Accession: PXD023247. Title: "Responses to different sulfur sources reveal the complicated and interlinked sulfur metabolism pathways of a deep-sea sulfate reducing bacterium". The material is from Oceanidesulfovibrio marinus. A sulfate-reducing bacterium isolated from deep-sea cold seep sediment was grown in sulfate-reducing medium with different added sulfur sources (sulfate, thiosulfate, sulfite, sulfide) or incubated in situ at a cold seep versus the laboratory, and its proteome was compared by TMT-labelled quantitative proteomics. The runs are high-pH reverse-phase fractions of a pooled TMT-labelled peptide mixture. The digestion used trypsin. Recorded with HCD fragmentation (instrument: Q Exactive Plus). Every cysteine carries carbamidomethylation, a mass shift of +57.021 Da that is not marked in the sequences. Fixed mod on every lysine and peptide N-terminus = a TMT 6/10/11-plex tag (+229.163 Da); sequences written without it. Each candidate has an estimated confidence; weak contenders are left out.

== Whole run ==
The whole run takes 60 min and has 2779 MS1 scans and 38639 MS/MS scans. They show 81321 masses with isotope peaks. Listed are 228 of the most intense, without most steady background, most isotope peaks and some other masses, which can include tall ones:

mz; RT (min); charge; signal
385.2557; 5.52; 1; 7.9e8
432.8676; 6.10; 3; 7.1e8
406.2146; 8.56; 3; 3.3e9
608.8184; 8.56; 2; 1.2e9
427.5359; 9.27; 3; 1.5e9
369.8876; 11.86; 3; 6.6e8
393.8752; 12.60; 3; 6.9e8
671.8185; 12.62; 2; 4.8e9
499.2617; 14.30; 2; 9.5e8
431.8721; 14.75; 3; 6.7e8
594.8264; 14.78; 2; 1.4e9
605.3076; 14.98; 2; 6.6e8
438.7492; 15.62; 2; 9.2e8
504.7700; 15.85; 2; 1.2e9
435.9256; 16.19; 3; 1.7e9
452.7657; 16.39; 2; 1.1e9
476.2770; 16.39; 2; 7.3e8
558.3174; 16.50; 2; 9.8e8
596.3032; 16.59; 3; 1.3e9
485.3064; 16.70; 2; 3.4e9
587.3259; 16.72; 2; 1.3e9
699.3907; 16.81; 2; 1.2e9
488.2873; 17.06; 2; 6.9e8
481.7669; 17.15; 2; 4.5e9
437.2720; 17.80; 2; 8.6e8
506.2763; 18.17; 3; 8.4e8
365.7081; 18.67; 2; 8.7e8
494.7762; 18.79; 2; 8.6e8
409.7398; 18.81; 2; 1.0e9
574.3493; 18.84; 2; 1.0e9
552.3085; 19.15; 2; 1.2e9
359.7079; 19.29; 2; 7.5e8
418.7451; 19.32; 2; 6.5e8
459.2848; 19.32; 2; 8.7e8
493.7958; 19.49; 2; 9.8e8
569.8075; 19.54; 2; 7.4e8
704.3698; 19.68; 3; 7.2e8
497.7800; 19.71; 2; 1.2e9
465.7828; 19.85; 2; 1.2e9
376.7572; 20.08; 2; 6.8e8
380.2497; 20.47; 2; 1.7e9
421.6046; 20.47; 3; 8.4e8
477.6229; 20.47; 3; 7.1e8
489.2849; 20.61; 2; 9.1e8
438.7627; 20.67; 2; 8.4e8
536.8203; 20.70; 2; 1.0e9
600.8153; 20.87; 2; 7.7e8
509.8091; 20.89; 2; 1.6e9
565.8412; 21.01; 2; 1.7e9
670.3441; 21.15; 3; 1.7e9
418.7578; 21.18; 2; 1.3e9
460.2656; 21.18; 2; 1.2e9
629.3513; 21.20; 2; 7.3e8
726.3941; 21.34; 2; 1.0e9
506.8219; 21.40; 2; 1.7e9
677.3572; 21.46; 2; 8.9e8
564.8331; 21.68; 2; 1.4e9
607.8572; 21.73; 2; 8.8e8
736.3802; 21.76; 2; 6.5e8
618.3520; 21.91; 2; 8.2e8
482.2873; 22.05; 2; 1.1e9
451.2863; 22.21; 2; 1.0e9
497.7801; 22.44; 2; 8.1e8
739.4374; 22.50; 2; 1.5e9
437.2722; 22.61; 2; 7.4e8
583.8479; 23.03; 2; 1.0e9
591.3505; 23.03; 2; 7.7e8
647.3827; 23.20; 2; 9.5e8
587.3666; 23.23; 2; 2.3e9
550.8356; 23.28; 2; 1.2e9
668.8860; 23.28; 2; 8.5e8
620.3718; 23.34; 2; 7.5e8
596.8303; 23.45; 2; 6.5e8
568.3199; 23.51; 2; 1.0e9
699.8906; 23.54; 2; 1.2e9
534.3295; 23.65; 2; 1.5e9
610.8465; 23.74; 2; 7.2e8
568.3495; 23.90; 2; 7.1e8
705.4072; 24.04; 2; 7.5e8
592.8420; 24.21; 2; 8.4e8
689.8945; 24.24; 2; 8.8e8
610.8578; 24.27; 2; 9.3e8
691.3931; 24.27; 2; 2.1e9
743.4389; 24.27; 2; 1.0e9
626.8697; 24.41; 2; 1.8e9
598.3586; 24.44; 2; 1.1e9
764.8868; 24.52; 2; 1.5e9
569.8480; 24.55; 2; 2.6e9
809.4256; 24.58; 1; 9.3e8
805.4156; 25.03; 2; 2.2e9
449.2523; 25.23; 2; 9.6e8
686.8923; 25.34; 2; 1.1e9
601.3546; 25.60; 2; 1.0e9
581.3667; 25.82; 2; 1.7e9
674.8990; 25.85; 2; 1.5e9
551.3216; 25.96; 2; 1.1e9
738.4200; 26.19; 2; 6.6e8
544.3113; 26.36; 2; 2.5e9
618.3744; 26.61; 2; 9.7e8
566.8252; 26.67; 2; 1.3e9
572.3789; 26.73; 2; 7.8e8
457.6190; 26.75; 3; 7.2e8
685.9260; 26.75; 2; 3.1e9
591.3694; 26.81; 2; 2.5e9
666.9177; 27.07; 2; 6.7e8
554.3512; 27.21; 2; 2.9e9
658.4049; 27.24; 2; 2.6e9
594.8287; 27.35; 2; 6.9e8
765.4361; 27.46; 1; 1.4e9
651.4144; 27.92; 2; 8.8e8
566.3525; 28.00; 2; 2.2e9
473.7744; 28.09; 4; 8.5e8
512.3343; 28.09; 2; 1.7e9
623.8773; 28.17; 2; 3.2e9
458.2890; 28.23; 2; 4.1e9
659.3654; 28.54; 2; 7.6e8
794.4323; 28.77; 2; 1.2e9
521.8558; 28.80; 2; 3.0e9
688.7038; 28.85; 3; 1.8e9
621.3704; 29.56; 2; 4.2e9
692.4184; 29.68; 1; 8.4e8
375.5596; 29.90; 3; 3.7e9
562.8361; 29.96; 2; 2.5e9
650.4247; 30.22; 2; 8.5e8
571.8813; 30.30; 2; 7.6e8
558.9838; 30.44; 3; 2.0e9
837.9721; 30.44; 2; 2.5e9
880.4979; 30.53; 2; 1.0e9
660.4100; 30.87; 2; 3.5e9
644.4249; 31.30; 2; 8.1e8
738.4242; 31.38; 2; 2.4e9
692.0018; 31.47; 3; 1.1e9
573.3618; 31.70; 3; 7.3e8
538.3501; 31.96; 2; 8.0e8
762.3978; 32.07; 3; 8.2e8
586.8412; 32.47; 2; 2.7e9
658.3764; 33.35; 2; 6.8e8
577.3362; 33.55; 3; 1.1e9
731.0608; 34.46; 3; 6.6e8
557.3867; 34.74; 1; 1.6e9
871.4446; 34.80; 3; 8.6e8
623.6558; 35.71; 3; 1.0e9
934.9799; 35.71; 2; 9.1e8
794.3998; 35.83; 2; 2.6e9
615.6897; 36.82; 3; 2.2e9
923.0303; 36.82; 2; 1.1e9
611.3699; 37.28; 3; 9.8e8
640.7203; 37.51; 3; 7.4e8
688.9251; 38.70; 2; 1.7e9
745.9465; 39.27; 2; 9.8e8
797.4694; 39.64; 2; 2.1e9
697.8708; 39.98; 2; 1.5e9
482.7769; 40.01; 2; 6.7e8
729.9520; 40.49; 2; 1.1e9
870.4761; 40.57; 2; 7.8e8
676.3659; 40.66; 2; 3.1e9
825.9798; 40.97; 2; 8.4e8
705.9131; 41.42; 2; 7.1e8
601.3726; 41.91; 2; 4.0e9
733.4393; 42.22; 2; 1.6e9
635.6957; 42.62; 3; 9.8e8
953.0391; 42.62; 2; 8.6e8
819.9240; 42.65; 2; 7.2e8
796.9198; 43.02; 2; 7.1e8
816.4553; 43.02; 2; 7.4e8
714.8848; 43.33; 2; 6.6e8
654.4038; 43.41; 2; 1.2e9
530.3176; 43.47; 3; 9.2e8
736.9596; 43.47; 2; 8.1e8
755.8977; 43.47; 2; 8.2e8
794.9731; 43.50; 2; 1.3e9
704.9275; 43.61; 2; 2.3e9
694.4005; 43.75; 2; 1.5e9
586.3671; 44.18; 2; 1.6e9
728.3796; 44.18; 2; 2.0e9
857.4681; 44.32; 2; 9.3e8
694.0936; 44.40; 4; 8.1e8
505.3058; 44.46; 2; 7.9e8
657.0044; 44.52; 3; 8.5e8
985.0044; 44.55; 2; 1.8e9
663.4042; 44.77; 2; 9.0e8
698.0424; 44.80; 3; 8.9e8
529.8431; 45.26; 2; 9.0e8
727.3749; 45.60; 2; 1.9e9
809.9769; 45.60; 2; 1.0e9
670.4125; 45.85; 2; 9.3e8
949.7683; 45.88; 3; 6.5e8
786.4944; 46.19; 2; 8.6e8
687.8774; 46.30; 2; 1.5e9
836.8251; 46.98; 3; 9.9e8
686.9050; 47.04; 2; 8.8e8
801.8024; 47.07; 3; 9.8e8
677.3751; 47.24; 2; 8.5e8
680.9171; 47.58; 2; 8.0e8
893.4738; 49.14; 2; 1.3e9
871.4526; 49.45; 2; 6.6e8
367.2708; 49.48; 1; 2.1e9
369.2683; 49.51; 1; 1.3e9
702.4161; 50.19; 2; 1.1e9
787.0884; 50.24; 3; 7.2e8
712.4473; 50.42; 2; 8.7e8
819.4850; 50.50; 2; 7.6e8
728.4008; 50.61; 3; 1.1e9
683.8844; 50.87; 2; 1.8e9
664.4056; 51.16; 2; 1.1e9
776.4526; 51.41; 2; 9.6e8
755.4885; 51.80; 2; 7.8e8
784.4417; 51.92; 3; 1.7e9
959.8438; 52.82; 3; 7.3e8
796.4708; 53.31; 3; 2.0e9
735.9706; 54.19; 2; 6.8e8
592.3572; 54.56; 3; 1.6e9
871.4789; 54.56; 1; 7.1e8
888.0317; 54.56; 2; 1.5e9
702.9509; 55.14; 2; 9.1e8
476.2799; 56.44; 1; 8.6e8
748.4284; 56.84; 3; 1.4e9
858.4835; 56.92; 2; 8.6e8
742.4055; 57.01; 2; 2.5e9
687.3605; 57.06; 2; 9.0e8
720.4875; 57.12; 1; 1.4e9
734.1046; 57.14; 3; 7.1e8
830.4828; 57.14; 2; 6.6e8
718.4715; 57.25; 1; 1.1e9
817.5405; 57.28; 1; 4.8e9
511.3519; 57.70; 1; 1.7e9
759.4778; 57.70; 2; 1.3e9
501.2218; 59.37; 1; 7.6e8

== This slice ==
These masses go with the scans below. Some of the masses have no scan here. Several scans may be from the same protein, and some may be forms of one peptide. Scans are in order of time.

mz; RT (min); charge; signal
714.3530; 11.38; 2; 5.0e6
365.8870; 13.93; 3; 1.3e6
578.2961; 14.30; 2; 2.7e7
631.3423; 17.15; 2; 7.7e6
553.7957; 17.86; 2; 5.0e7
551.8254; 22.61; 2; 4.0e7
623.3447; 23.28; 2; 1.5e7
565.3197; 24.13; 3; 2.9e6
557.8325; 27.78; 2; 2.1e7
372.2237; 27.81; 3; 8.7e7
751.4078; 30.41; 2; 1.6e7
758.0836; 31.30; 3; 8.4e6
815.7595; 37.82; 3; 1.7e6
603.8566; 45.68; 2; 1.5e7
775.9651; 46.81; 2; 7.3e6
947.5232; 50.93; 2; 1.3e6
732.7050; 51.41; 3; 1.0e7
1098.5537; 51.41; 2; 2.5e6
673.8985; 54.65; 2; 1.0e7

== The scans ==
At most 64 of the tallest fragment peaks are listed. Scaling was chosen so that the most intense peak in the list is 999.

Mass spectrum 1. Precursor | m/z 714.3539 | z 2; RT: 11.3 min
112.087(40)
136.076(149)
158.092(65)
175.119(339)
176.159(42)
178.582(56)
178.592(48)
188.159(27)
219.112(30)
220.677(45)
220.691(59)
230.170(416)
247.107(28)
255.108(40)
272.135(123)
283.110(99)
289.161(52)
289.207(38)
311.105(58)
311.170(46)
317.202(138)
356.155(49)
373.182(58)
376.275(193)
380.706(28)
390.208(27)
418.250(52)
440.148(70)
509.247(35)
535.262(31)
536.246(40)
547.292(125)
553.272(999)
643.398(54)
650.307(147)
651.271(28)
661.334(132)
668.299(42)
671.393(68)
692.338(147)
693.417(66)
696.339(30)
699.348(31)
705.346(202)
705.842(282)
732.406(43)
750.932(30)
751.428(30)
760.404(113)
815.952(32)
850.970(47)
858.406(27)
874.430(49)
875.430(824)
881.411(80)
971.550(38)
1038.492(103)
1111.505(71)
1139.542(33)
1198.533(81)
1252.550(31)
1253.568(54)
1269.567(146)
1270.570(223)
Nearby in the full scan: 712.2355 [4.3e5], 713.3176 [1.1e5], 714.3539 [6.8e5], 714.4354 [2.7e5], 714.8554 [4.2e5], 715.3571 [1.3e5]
Explained peaks: 175.119 (y1); 289.161 (y2); 390.208 (y3); 553.272 (y4); 668.299 (y5); 881.411 (y7); 1111.505 (y9); 317.202 (b1); 418.250 (b2); 547.292 (b3); 661.334 (b4); 760.404 (b5); 875.430 (b6); 1038.492 (b7); 1139.542 (b8); 158.092 (y1-NH3); 272.135 (y2-NH3); 373.182 (y3-NH3); 535.262 (y4-H2O); 536.246 (y4-NH3); 651.271 (y5-NH3); 858.406 (b6-NH3); 289.207 (a1); 732.406 (a5); 705.346 (parent-H2O 2+); 705.842 (parent-NH3 2+); 112.087 (Imm-R-NH3); 136.076 (Imm-Y); 230.170 (cleaved tag)
Proposed peptide: STENVDYTNR - 99%
From: DeoR family transcriptional regulator (DQK91_16800, A0A6P1ZE29)

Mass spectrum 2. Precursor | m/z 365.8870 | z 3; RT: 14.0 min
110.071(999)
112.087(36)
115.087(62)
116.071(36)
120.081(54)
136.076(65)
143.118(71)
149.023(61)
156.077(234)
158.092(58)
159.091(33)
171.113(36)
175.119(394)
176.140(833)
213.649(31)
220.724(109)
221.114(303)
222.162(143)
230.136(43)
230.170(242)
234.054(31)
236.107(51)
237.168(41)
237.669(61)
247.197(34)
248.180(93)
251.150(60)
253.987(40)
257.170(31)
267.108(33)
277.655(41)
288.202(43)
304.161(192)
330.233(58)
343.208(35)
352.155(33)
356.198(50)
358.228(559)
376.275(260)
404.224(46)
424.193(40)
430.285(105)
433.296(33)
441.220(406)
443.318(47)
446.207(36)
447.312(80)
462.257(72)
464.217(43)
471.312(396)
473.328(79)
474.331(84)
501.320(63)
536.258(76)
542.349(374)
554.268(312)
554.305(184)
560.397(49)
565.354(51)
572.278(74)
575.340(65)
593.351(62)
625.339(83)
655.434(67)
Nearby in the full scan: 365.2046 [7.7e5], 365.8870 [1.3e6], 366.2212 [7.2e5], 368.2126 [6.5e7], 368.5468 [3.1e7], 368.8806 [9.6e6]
Explained peaks: 175.119 (y1); 304.161 (y2); 441.220 (y3); 221.114 (y3 2+); 554.305 (y4); 277.655 (y4 2+); 625.339 (y5); 358.228 (b1); 471.312 (b2); 542.349 (b3); 655.434 (b4); 158.092 (y1-NH3); 424.193 (y3-NH3); 330.233 (a1); 443.318 (a2); 251.150 (int(LH)); 267.108 (int(HE)); 110.071 (Imm-H); 112.087 (Imm-R-NH3); 230.170 (cleaved tag)
Proposed peptide: QIALHER - 99%
From: Carboxymuconolactone decarboxylase family protein (E8L03_10590, A0ABX6NFF6)

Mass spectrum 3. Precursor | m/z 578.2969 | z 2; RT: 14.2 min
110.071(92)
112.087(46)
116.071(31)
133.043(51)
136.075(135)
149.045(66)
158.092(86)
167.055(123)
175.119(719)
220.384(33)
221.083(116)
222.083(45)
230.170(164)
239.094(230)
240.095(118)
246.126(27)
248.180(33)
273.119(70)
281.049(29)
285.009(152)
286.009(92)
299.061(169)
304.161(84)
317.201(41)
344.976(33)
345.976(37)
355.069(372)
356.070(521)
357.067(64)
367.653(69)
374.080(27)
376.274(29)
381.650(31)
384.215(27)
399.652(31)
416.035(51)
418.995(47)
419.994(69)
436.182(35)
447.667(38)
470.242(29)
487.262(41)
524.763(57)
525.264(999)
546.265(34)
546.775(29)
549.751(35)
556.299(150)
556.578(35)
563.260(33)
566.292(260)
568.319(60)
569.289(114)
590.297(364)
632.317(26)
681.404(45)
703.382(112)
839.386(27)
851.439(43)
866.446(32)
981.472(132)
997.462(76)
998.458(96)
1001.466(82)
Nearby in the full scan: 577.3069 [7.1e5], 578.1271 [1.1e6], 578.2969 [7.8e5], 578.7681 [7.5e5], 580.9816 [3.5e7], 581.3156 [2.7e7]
Explained peaks: 175.119 (y1); 566.292 (y4); 839.386 (y7); 317.201 (b1); 590.297 (b4); 703.382 (b5); 866.446 (b6); 981.472 (b7); 158.092 (y1-NH3); 273.119 (y2-NH3); 436.182 (y3-NH3); 569.289 (parent-H2O 2+); 112.087 (Imm-R-NH3); 136.075 (Imm-Y); 230.170 (cleaved tag)
Proposed peptide: SSADIYDR - 95%
From: histidine kinase (E8L03_12165, A0ABX6NGE1)

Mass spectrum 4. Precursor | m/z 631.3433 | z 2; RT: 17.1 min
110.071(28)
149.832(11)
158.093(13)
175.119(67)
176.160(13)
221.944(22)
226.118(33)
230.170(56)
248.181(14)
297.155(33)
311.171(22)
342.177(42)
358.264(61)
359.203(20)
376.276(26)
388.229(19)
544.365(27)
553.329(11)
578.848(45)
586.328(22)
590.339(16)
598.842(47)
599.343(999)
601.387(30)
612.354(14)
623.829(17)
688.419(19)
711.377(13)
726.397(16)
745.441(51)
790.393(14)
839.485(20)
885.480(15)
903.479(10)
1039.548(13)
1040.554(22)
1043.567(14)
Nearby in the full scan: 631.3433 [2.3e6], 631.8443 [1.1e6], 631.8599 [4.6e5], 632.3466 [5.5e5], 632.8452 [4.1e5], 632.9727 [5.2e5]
Explained peaks: 175.119 (y1); 359.203 (y3); 586.328 (y5); 885.480 (y8); 790.393 (b5); 903.479 (b6); 158.093 (y1-NH3); 342.177 (y3-NH3); 612.354 (b4-CH4SO); 726.397 (b5-CH4SO); 839.485 (b6-CH4SO); 599.343 (parent-CH4SO 2+); 230.170 (cleaved tag)
Proposed peptide: M(+15.99)VAENIPSR - 90%
From: DeoR family transcriptional regulator (DQK91_16800, A0A6P1ZE29)

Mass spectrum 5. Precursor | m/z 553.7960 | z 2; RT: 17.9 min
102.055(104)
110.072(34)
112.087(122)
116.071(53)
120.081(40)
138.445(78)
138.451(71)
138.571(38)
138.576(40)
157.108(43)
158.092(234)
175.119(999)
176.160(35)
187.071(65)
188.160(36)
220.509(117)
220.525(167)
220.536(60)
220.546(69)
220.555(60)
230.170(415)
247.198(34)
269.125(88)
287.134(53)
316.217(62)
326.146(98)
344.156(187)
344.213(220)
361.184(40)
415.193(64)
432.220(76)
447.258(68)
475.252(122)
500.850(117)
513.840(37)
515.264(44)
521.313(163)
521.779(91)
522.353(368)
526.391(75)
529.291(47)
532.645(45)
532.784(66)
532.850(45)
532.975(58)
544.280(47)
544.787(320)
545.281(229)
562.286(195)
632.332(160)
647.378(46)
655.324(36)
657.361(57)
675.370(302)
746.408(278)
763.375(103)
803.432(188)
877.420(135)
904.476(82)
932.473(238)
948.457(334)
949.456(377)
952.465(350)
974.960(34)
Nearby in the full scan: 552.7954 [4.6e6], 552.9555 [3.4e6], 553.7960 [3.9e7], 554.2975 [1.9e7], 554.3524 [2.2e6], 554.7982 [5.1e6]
Explained peaks: 175.119 (y1); 361.184 (y3); 432.220 (y4); 632.332 (y6); 763.375 (y7); 344.213 (b1); 475.252 (b2); 562.286 (b3); 675.370 (b4); 746.408 (b5); 803.432 (b6); 932.473 (b7); 157.108 (y1-H2O); 158.092 (y1-NH3); 287.134 (y2-NH3); 344.156 (y3-NH3); 415.193 (y4-NH3); 544.280 (b3-H2O); 657.361 (b4-H2O); 316.217 (a1); 447.258 (a2); 647.378 (a4); 904.476 (a7); 544.787 (parent-H2O 2+); 545.281 (parent-NH3 2+); 187.071 (int(GE)); 102.055 (Imm-E); 112.087 (Imm-R-NH3); 230.170 (cleaved tag)
Proposed peptide: NMSLAGER - 99%
From: Aminotransferase (E8L03_08315, A0ABX6NFX2)

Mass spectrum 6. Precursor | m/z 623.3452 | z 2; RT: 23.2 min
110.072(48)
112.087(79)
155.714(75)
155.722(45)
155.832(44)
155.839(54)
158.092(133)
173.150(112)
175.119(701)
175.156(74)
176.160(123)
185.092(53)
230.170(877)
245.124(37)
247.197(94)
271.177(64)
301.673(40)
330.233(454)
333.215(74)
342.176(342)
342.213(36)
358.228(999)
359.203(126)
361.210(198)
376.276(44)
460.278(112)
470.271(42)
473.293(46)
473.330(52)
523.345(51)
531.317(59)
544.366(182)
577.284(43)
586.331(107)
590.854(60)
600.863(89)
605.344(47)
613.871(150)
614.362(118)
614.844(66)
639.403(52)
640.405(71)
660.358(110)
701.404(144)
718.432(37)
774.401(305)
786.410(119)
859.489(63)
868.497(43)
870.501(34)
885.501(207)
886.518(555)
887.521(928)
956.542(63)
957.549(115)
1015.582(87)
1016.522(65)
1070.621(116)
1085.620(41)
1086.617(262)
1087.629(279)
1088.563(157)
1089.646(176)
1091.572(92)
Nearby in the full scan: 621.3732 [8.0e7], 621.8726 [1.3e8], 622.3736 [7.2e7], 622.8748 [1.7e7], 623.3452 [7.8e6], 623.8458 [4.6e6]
Against scan 4, the neutral mass is about 16.00 Da lighter. The peaks in common include scan 4's y1, y3 and y5. Shifted by that mass: scan 4's b5 to 774.401.
Explained peaks: 175.119 (y1); 359.203 (y3); 586.331 (y5); 786.410 (y7); 361.210 (b1); 460.278 (b2); 531.317 (b3); 660.358 (b4); 774.401 (b5); 158.092 (y1-NH3); 245.124 (y2-NH3); 342.176 (y3-NH3); 333.215 (a1); 112.087 (Imm-R-NH3); 230.170 (cleaved tag)
Proposed peptide: MVAENIPSR - 99%
From: DeoR family transcriptional regulator (DQK91_16800, A0A6P1ZE29)

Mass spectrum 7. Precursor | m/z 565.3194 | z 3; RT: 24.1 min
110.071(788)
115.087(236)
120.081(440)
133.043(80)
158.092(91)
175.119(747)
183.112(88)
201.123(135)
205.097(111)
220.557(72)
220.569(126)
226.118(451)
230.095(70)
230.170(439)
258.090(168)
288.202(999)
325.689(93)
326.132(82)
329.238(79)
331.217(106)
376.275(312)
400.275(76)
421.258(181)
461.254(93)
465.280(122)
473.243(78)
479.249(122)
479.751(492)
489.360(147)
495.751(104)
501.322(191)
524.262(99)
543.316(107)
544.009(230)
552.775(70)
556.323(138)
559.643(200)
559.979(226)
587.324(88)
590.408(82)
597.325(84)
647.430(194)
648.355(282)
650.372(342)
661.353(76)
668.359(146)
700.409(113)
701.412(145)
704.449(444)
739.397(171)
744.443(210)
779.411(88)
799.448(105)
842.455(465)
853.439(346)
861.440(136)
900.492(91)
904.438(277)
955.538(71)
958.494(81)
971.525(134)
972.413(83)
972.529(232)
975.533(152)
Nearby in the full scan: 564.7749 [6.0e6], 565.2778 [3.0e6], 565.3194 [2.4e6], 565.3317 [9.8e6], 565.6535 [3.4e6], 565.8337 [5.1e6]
Explained peaks: 376.275 (y1); 489.360 (y2); 590.408 (y3); 647.430 (y4); 704.449 (y5); 421.258 (y6 2+); 597.325 (b3); 668.359 (b4); 739.397 (b5); 853.439 (b6); 495.751 (b7 2+); 524.262 (b8 2+); 552.775 (b9 2+); 559.643 (parent-NH3 3+); 110.071 (Imm-H); 120.081 (Imm-F); 230.170 (cleaved tag); 559.979 (parent-NH3 3+ M+1)
Proposed peptide: GFYAANHGGTLK - 99%
From: Aminotransferase (E8L03_08315, A0ABX6NFX2)

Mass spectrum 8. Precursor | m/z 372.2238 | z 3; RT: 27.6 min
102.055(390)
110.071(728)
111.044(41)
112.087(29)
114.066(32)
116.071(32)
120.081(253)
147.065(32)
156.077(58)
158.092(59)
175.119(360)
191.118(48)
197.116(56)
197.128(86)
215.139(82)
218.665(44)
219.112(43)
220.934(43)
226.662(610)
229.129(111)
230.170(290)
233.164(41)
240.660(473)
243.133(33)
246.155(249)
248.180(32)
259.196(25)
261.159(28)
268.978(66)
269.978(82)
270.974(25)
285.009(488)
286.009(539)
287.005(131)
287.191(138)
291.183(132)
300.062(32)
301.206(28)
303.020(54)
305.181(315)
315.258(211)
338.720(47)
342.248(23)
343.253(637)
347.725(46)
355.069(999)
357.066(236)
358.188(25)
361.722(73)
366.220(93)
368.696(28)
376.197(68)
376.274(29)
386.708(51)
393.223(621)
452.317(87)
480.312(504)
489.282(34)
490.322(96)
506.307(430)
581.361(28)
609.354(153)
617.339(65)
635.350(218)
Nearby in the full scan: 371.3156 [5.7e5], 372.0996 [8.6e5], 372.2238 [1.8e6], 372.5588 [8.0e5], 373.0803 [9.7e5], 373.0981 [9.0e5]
Explained peaks: 175.119 (y1); 246.155 (y2); 393.223 (y3); 197.116 (y3 2+); 506.307 (y4); 635.350 (y5); 386.708 (y6 2+); 343.253 (b1); 480.312 (b2); 240.660 (b2 2+); 609.354 (b3); 305.181 (b3 2+); 361.722 (b4 2+); 158.092 (y1-NH3); 229.129 (y2-NH3); 376.197 (y3-NH3); 489.282 (y4-NH3); 617.339 (y5-H2O); 315.258 (a1); 452.317 (a2); 581.361 (a3); 366.220 (parent-H2O 3+); 191.118 (int(FA-CO)); 215.139 (int(EL-CO)); 219.112 (int(FA)); 233.164 (int(LF-CO)); 243.133 (int(EL)); 261.159 (int(LF)); 102.055 (Imm-E); 110.071 (Imm-H); 112.087 (Imm-R-NH3); 120.081 (Imm-F); 230.170 (cleaved tag)
Proposed peptide: IHELFAR - 99%
From: Carboxymuconolactone decarboxylase family protein (E8L03_10590, A0ABX6NFF6)

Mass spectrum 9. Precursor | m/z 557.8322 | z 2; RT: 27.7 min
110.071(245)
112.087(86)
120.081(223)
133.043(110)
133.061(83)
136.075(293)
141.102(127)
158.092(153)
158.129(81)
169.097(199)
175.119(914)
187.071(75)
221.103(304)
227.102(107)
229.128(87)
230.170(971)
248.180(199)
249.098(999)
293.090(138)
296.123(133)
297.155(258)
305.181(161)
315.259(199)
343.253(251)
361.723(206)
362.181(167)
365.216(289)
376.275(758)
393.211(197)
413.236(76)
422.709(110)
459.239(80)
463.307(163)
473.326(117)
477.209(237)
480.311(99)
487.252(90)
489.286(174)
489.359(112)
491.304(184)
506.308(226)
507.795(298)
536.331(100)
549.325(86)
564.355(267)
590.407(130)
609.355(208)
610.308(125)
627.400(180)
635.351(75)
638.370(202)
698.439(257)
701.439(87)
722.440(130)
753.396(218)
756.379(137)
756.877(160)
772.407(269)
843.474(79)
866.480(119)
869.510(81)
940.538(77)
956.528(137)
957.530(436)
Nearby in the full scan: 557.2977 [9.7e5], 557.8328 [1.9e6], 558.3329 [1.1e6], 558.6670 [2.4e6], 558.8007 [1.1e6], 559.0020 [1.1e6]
The same neutral mass as scan 8, in a different charge state and at about the same time. Recurring here: scan 8's b1, b2, b3, b4 2+, y1, y4 and y5.
Explained peaks: 175.119 (y1); 506.308 (y4); 635.351 (y5); 772.407 (y6); 343.253 (b1); 480.311 (b2); 609.355 (b3); 722.440 (b4); 361.723 (b4 2+); 869.510 (b5); 940.538 (b6); 158.092 (y1-NH3); 229.128 (y2-NH3); 489.286 (y4-NH3); 315.259 (a1); 110.071 (Imm-H); 112.087 (Imm-R-NH3); 120.081 (Imm-F); 230.170 (cleaved tag)
Proposed peptide: IHELFAR - 99%
From: Carboxymuconolactone decarboxylase family protein (E8L03_10590, A0ABX6NFF6)

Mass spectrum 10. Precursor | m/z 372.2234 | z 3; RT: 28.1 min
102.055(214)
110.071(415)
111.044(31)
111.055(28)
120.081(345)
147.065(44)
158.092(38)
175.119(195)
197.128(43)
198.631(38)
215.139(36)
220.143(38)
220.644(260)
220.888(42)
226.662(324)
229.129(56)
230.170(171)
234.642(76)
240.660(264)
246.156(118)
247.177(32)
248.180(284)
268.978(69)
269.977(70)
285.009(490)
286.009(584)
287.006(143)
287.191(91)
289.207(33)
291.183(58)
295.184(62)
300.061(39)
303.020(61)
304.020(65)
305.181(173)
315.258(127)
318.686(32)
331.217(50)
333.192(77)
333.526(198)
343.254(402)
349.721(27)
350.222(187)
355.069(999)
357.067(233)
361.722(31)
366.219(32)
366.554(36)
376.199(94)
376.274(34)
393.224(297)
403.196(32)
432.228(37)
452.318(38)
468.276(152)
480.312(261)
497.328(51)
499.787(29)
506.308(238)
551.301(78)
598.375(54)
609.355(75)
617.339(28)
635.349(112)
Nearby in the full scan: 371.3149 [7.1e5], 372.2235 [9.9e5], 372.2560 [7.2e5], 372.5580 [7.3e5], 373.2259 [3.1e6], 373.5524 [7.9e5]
The same precursor as scan 8. The peaks in common include scan 8's b3, b3 2+, b4 2+, y1, y2, y3, y4 and y5.
Explained peaks: 175.119 (y1); 246.156 (y2); 393.224 (y3); 506.308 (y4); 635.349 (y5); 343.254 (b1); 480.312 (b2); 240.660 (b2 2+); 609.355 (b3); 305.181 (b3 2+); 361.722 (b4 2+); 158.092 (y1-NH3); 229.129 (y2-NH3); 376.199 (y3-NH3); 617.339 (y5-H2O); 315.258 (a1); 452.318 (a2); 366.219 (parent-H2O 3+); 102.055 (Imm-E); 110.071 (Imm-H); 120.081 (Imm-F); 230.170 (cleaved tag); 366.554 (parent-H2O 3+ M+1)
Proposed peptide: IHELFAR - 99%
From: Carboxymuconolactone decarboxylase family protein (E8L03_10590, A0ABX6NFF6)

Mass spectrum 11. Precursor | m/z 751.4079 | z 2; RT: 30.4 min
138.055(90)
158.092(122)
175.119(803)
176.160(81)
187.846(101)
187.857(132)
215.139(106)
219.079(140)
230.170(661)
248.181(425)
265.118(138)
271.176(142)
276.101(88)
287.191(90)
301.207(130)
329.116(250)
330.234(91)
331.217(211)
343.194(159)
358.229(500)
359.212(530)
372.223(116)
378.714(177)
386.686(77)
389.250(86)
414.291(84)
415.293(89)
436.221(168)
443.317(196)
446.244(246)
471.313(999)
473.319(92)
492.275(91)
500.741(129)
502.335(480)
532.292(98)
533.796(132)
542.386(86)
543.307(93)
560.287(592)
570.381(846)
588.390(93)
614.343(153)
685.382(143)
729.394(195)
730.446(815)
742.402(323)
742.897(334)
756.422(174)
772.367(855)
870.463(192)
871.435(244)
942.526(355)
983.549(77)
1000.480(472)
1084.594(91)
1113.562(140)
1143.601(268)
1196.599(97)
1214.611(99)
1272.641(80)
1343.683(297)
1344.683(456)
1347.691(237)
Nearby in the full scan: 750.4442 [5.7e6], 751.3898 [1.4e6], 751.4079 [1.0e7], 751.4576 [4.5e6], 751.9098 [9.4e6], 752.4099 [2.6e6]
Explained peaks: 175.119 (y1); 389.250 (y3); 502.335 (y4); 730.446 (y6); 942.526 (y8); 1143.601 (y10); 359.212 (b1); 446.244 (b2); 560.287 (b3); 772.367 (b5); 871.435 (b6); 1000.480 (b7); 1113.562 (b8); 1214.611 (b9); 158.092 (y1-NH3); 271.176 (y2-NH3); 372.223 (y3-NH3); 1196.599 (b9-H2O); 331.217 (a1); 532.292 (a3); 742.402 (parent-H2O 2+); 742.897 (parent-NH3 2+); 215.139 (int(LT)); 230.170 (cleaved tag)
Proposed peptide: ESNPDVELTLR - 99%
From: LysR family transcriptional regulator (E8L03_05620, A0ABX6NDM1)

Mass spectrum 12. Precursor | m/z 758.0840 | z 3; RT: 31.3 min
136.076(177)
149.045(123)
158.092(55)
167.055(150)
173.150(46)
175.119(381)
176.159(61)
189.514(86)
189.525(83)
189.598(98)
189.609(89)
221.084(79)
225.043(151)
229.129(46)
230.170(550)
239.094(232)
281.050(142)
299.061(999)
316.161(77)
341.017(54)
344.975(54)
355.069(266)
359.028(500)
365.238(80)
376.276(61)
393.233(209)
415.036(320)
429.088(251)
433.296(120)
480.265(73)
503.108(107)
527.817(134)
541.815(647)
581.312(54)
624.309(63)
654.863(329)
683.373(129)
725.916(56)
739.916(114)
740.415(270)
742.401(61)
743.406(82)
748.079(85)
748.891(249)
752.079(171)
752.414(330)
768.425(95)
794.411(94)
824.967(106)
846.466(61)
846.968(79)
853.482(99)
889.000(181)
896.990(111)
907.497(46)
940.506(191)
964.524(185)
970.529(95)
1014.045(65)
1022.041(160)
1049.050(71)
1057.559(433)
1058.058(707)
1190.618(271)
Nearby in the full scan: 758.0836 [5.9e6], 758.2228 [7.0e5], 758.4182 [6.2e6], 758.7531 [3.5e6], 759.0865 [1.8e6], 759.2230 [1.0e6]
Explained peaks: 175.119 (y1); 624.309 (y6); 794.411 (y8); 907.497 (y9); 964.524 (y10); 1190.618 (y12); 846.466 (y15 2+); 896.990 (y16 2+); 940.506 (y17 2+); 393.233 (b1); 480.265 (b2); 581.312 (b3); 541.815 (b6 2+); 654.863 (b8 2+); 683.373 (b9 2+); 739.916 (b10 2+); 768.425 (b11 2+); 824.967 (b12 2+); 853.482 (b13 2+); 889.000 (b14 2+); 970.529 (b15 2+); 1014.045 (b16 2+); 158.092 (y1-NH3); 229.129 (y2-NH3); 316.161 (y3-NH3); 365.238 (a1); 752.079 (parent-H2O 3+); 136.076 (Imm-Y); 230.170 (cleaved tag); 752.414 (parent-H2O 3+ M+1); 846.968 (y15 2+ M+1)
Proposed peptide: YSTSGKPEGLGLGAYSAR - 99%
From: histidine kinase (E8L03_02250, A0ABX6NDI8)

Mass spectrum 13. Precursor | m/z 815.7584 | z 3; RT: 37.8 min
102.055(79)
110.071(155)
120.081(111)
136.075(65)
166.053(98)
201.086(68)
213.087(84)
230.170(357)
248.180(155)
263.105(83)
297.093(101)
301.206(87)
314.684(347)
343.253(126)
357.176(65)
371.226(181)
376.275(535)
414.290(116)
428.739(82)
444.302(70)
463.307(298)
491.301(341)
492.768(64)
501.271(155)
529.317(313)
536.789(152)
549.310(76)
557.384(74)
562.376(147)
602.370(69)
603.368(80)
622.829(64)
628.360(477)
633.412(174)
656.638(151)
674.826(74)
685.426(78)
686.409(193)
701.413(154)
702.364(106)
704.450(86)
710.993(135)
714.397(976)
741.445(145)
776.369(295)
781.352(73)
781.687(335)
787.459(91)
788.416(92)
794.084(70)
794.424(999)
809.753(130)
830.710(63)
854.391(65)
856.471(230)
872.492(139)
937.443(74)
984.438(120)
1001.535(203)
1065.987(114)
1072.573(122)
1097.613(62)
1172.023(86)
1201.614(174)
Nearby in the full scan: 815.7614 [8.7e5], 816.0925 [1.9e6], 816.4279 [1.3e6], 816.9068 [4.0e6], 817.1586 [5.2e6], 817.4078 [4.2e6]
Explained peaks: 376.275 (y1); 491.301 (y2); 628.360 (y3); 314.684 (y3 2+); 741.445 (y4); 371.226 (y4 2+); 856.471 (y5); 428.739 (y5 2+); 492.768 (y6 2+); 1097.613 (y7); 549.310 (y7 2+); 622.829 (y8 2+); 343.253 (b1); 444.302 (b2); 557.384 (b3); 872.492 (b6); 1001.535 (b7); 1072.573 (b8); 1201.614 (b9); 794.424 (parent-CH4SO 3+); 809.753 (parent-H2O 3+); 357.176 (int(LQD)); 102.055 (Imm-E); 110.071 (Imm-H); 230.170 (cleaved tag)
Proposed peptide: LTLEGEEAEM(+15.99)LQDIHDK - 99%
From: histidine kinase (E8L03_02250, A0ABX6NDI8)

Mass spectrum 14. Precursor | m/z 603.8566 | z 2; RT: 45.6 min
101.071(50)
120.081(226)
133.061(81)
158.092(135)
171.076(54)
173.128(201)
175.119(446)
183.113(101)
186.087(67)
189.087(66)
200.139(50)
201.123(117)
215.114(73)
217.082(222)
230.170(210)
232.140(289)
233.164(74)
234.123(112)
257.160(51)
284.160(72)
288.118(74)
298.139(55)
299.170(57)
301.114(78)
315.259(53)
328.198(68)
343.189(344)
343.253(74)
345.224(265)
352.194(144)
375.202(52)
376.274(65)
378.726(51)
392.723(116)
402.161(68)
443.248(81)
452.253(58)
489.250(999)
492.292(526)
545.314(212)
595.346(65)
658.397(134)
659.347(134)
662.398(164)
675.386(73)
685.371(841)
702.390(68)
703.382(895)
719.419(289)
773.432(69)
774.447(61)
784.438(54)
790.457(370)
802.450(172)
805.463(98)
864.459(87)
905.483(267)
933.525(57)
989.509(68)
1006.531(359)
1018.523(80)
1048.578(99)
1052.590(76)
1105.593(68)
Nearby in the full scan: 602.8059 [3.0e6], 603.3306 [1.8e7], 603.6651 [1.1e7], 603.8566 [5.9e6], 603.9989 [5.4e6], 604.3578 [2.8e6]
Explained peaks: 175.119 (y1); 662.398 (y5); 864.459 (y7); 343.253 (b1); 545.314 (b3); 658.397 (b4); 805.463 (b5); 933.525 (b6); 158.092 (y1-NH3); 257.160 (y2-NH3); 315.259 (a1); 595.346 (parent-NH3 2+); 101.071 (Imm-Q); 120.081 (Imm-F); 230.170 (cleaved tag)
Proposed peptide: LSDIFQVR - 99%
From: FadR family transcriptional regulator (E8L03_04115, A0ABX6NED0)
Probable co-eluting peptide: GSDITVTDANLFLGR, charge 3, m/z 603.33; its peaks: 232.140 (y2); 345.224 (y3); 489.250 (b3); 492.292 (y4); 703.382 (b5); 719.419 (y6); 790.457 (y7); 802.450 (b6); 905.483 (y8); 1006.531 (y9); 1018.523 (b8); 1105.593 (y10)

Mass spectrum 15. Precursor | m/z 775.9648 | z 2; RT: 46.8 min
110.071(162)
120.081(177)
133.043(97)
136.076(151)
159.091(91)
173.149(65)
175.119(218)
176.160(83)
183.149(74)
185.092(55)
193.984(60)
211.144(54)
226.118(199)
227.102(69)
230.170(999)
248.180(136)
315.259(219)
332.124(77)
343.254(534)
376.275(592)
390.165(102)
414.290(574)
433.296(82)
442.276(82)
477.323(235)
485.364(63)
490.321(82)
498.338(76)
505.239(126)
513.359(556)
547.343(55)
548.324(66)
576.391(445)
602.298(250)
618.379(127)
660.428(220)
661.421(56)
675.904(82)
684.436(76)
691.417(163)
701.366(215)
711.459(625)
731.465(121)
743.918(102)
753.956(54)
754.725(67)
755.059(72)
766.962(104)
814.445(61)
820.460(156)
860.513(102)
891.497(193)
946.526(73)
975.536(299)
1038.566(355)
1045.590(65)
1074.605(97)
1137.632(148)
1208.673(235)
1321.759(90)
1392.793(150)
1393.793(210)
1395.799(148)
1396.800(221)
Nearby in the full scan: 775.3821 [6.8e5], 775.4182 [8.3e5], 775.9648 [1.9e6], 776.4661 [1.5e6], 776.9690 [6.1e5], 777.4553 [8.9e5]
Explained peaks: 376.275 (y1); 477.323 (y2); 576.391 (y3); 691.417 (y4); 820.460 (y5); 891.497 (y6); 1038.566 (y7); 1137.632 (y8); 1208.673 (y9); 343.254 (b1); 414.290 (b2); 513.359 (b3); 660.428 (b4); 731.465 (b5); 860.513 (b6); 975.536 (b7); 1074.605 (b8); 315.259 (a1); 485.364 (a3); 766.962 (parent-H2O 2+); 120.081 (Imm-F); 230.170 (cleaved tag)
Proposed peptide: LAVFAEDVTK - 99%
From: histidine kinase (E8L03_12165, A0ABX6NGE1)

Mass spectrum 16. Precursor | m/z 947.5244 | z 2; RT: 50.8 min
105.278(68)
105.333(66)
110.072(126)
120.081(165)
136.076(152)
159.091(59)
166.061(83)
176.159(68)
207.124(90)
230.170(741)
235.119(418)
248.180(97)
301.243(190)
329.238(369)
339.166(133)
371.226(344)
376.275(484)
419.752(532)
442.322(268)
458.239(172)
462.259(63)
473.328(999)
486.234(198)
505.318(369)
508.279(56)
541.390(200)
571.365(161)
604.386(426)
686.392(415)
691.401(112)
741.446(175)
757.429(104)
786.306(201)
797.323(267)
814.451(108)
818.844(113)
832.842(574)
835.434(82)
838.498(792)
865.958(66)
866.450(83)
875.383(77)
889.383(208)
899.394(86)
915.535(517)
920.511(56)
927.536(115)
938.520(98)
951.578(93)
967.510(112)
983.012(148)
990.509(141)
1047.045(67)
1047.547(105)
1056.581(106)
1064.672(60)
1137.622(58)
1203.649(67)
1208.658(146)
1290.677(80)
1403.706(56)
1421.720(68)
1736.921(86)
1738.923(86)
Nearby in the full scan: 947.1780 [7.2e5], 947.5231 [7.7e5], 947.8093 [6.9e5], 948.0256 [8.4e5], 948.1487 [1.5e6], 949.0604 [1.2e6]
Explained peaks: 376.275 (y1); 473.328 (y2); 691.401 (y4); 967.510 (y6); 1137.622 (y8); 1208.658 (y9); 329.238 (b1); 442.322 (b2); 571.365 (b3); 686.392 (b4); 757.429 (b5); 814.451 (b6); 927.536 (b7); 1056.581 (b8); 1203.649 (b9); 1290.677 (b10); 1421.720 (b11); 1403.706 (b11-H2O); 301.243 (a1); 938.520 (parent-H2O 2+); 120.081 (Imm-F); 230.170 (cleaved tag)
Proposed peptide: VLEDAGIEFSMPK - 99%
From: Aminotransferase (E8L03_08315, A0ABX6NFX2)

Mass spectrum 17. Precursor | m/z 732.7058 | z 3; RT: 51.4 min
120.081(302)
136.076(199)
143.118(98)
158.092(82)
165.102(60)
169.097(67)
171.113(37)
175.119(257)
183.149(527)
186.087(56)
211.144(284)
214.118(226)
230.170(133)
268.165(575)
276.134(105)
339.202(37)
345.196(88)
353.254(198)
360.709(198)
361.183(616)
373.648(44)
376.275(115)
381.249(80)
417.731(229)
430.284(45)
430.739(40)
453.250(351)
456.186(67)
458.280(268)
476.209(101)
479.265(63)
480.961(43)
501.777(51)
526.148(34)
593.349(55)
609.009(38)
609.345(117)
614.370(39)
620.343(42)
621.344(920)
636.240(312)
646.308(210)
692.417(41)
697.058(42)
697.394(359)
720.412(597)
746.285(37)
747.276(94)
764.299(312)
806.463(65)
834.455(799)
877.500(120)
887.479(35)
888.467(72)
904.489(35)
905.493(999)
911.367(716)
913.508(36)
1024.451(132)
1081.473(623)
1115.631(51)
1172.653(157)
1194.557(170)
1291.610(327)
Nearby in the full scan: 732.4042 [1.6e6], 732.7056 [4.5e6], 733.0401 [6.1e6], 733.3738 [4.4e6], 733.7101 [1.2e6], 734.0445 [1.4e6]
Explained peaks: 175.119 (y1); 361.183 (y3); 476.209 (y4); 636.240 (y5); 764.299 (y6); 911.367 (y7); 456.186 (y7 2+); 1024.451 (y8); 1081.473 (y9); 1194.557 (y10); 1291.610 (y11); 646.308 (y11 2+); 345.196 (b1); 458.280 (b2); 621.344 (b3); 720.412 (b4); 834.455 (b5); 905.493 (b6); 1115.631 (b8); 1172.653 (b9); 158.092 (y1-NH3); 746.285 (y6-H2O); 747.276 (y6-NH3); 373.648 (y6-H2O 2+); 887.479 (b6-H2O); 888.467 (b6-NH3); 430.284 (a2); 593.349 (a3); 692.417 (a4); 806.463 (a5); 877.500 (a6); 143.118 (int(LG-CO)); 169.097 (int(AP)); 171.113 (int(LG)); 183.149 (int(PL-CO)); 186.087 (int(NA)); 211.144 (int(PL)); 214.118 (int(VN)); 268.165 (int(PLG)); 276.134 (int(FQ)); 339.202 (int(APLG)); 381.249 (int(PLGI)); 120.081 (Imm-F); 136.076 (Imm-Y); 230.170 (cleaved tag)
Proposed peptide: DLYVNAPLGIFQCDGER - 99%
From: histidine kinase (E8L03_02250, A0ABX6NDI8)

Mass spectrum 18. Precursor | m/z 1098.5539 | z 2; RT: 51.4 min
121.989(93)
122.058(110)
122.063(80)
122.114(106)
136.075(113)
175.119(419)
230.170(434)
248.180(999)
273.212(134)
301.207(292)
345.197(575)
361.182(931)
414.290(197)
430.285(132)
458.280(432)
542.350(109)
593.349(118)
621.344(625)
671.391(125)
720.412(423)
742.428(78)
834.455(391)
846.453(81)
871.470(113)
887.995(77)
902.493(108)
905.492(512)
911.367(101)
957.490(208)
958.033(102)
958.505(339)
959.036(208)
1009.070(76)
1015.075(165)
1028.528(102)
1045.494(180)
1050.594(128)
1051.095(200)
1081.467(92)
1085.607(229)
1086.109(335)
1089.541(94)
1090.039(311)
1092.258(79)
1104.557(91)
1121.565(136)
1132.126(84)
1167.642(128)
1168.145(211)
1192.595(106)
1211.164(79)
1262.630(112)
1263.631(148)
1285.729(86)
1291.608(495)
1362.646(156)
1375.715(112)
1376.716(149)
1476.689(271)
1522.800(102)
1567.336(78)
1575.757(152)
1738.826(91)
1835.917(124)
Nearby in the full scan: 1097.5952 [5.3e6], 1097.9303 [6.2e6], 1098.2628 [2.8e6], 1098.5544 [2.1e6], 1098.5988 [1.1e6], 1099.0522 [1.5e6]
Same neutral mass as scan 17, at another charge and at about the same time. Recurring here: scan 17's b4, b5, b6, y1, y3, y7, y9 and y11.
Explained peaks: 175.119 (y1); 361.182 (y3); 911.367 (y7); 1081.467 (y9); 1291.608 (y11); 1362.646 (y12); 1476.689 (y13); 1575.757 (y14); 1738.826 (y15); 345.197 (b1); 458.280 (b2); 621.344 (b3); 720.412 (b4); 834.455 (b5); 905.492 (b6); 1285.729 (b10); 1835.917 (b14); 430.285 (a2); 593.349 (a3); 1089.541 (parent-H2O 2+); 1090.039 (parent-NH3 2+); 136.075 (Imm-Y); 230.170 (cleaved tag)
Proposed peptide: DLYVNAPLGIFQCDGER - 99%
From: histidine kinase (E8L03_02250, A0ABX6NDI8)

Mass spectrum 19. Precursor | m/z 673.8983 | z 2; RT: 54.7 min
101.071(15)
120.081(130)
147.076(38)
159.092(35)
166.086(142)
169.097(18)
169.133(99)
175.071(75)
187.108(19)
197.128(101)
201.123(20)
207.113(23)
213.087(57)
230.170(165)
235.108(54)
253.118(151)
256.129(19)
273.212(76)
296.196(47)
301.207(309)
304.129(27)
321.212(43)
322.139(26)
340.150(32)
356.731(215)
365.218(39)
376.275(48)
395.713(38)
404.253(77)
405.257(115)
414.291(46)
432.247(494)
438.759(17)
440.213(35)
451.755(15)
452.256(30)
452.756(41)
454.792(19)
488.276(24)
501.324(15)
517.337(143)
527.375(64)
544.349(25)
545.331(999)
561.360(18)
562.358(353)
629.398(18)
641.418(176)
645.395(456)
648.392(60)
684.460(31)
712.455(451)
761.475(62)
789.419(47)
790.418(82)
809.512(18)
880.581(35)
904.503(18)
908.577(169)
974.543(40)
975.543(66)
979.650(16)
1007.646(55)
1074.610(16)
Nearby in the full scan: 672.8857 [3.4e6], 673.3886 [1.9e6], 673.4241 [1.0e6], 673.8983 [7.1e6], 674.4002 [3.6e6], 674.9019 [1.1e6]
Explained peaks: 166.086 (y1); 253.118 (y2); 340.150 (y3); 301.207 (b1); 414.291 (b2); 527.375 (b3); 641.418 (b4); 712.455 (b5); 809.512 (b6); 908.577 (b7); 1007.646 (b8); 235.108 (y2-H2O); 322.139 (y3-H2O); 273.212 (a1); 684.460 (a5); 880.581 (a7); 979.650 (a8); 296.196 (int(PVV)); 120.081 (Imm-F); 230.170 (cleaved tag)
Proposed peptide: ALLNAPVVSSF - 99%
From: histidine kinase (E8L03_12165, A0ABX6NGE1)

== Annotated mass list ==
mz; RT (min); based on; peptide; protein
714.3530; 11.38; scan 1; STENVDYTNR; DeoR family transcriptional regulator (A0A6P1ZE29)
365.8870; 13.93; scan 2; QIALHER; Carboxymuconolactone decarboxylase family protein (A0ABX6NFF6)
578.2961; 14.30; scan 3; SSADIYDR; histidine kinase (A0ABX6NGE1)
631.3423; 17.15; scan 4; M(+15.99)VAENIPSR; DeoR family transcriptional regulator (A0A6P1ZE29)
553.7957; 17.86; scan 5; NMSLAGER; Aminotransferase (A0ABX6NFX2)
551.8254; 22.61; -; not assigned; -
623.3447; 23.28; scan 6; MVAENIPSR; DeoR family transcriptional regulator (A0A6P1ZE29)
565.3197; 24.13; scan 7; GFYAANHGGTLK; Aminotransferase (A0ABX6NFX2)
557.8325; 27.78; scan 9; IHELFAR; Carboxymuconolactone decarboxylase family protein (A0ABX6NFF6)
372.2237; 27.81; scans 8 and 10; IHELFAR; Carboxymuconolactone decarboxylase family protein (A0ABX6NFF6)
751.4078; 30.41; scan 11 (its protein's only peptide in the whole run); ESNPDVELTLR; LysR family transcriptional regulator (A0ABX6NDM1) (rests on one peptide)
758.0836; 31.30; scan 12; YSTSGKPEGLGLGAYSAR; histidine kinase (A0ABX6NDI8)
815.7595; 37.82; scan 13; LTLEGEEAEM(+15.99)LQDIHDK; histidine kinase (A0ABX6NDI8)
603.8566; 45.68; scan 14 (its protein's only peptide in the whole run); LSDIFQVR; FadR family transcriptional regulator (A0ABX6NED0) (rests on one peptide)
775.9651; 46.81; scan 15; LAVFAEDVTK; histidine kinase (A0ABX6NGE1)
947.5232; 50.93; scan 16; VLEDAGIEFSMPK; Aminotransferase (A0ABX6NFX2)
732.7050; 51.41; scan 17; DLYVNAPLGIFQCDGER; histidine kinase (A0ABX6NDI8)
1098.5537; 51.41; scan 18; DLYVNAPLGIFQCDGER; histidine kinase (A0ABX6NDI8)
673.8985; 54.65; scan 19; ALLNAPVVSSF; histidine kinase (A0ABX6NGE1)

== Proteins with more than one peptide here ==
- Scans 1, 4 and 6: 2 peptides of DeoR family transcriptional regulator (DQK91_16800, A0A6P1ZE29). These scans cover residues 52-61 and 75-83 of its 249 residues.
- Scans 2, 8, 9 and 10: 2 peptides of Carboxymuconolactone decarboxylase family protein (E8L03_10590, A0ABX6NFF6). These scans cover residues 4-17 of its 116 residues.
- Scans 3, 15 and 19: 3 peptides of histidine kinase (E8L03_12165, A0ABX6NGE1). These scans cover residues 189-196, 539-549 and 634-643 of its 1034 residues.
- Scans 5, 7 and 16: 3 peptides of Aminotransferase (E8L03_08315, A0ABX6NFX2). These scans cover residues 137-148, 248-255 and 318-330 of its 397 residues.
- Scans 12, 13, 17 and 18: 3 peptides of histidine kinase (E8L03_02250, A0ABX6NDI8). These scans cover residues 39-55, 187-203 and 333-350 of its 383 residues.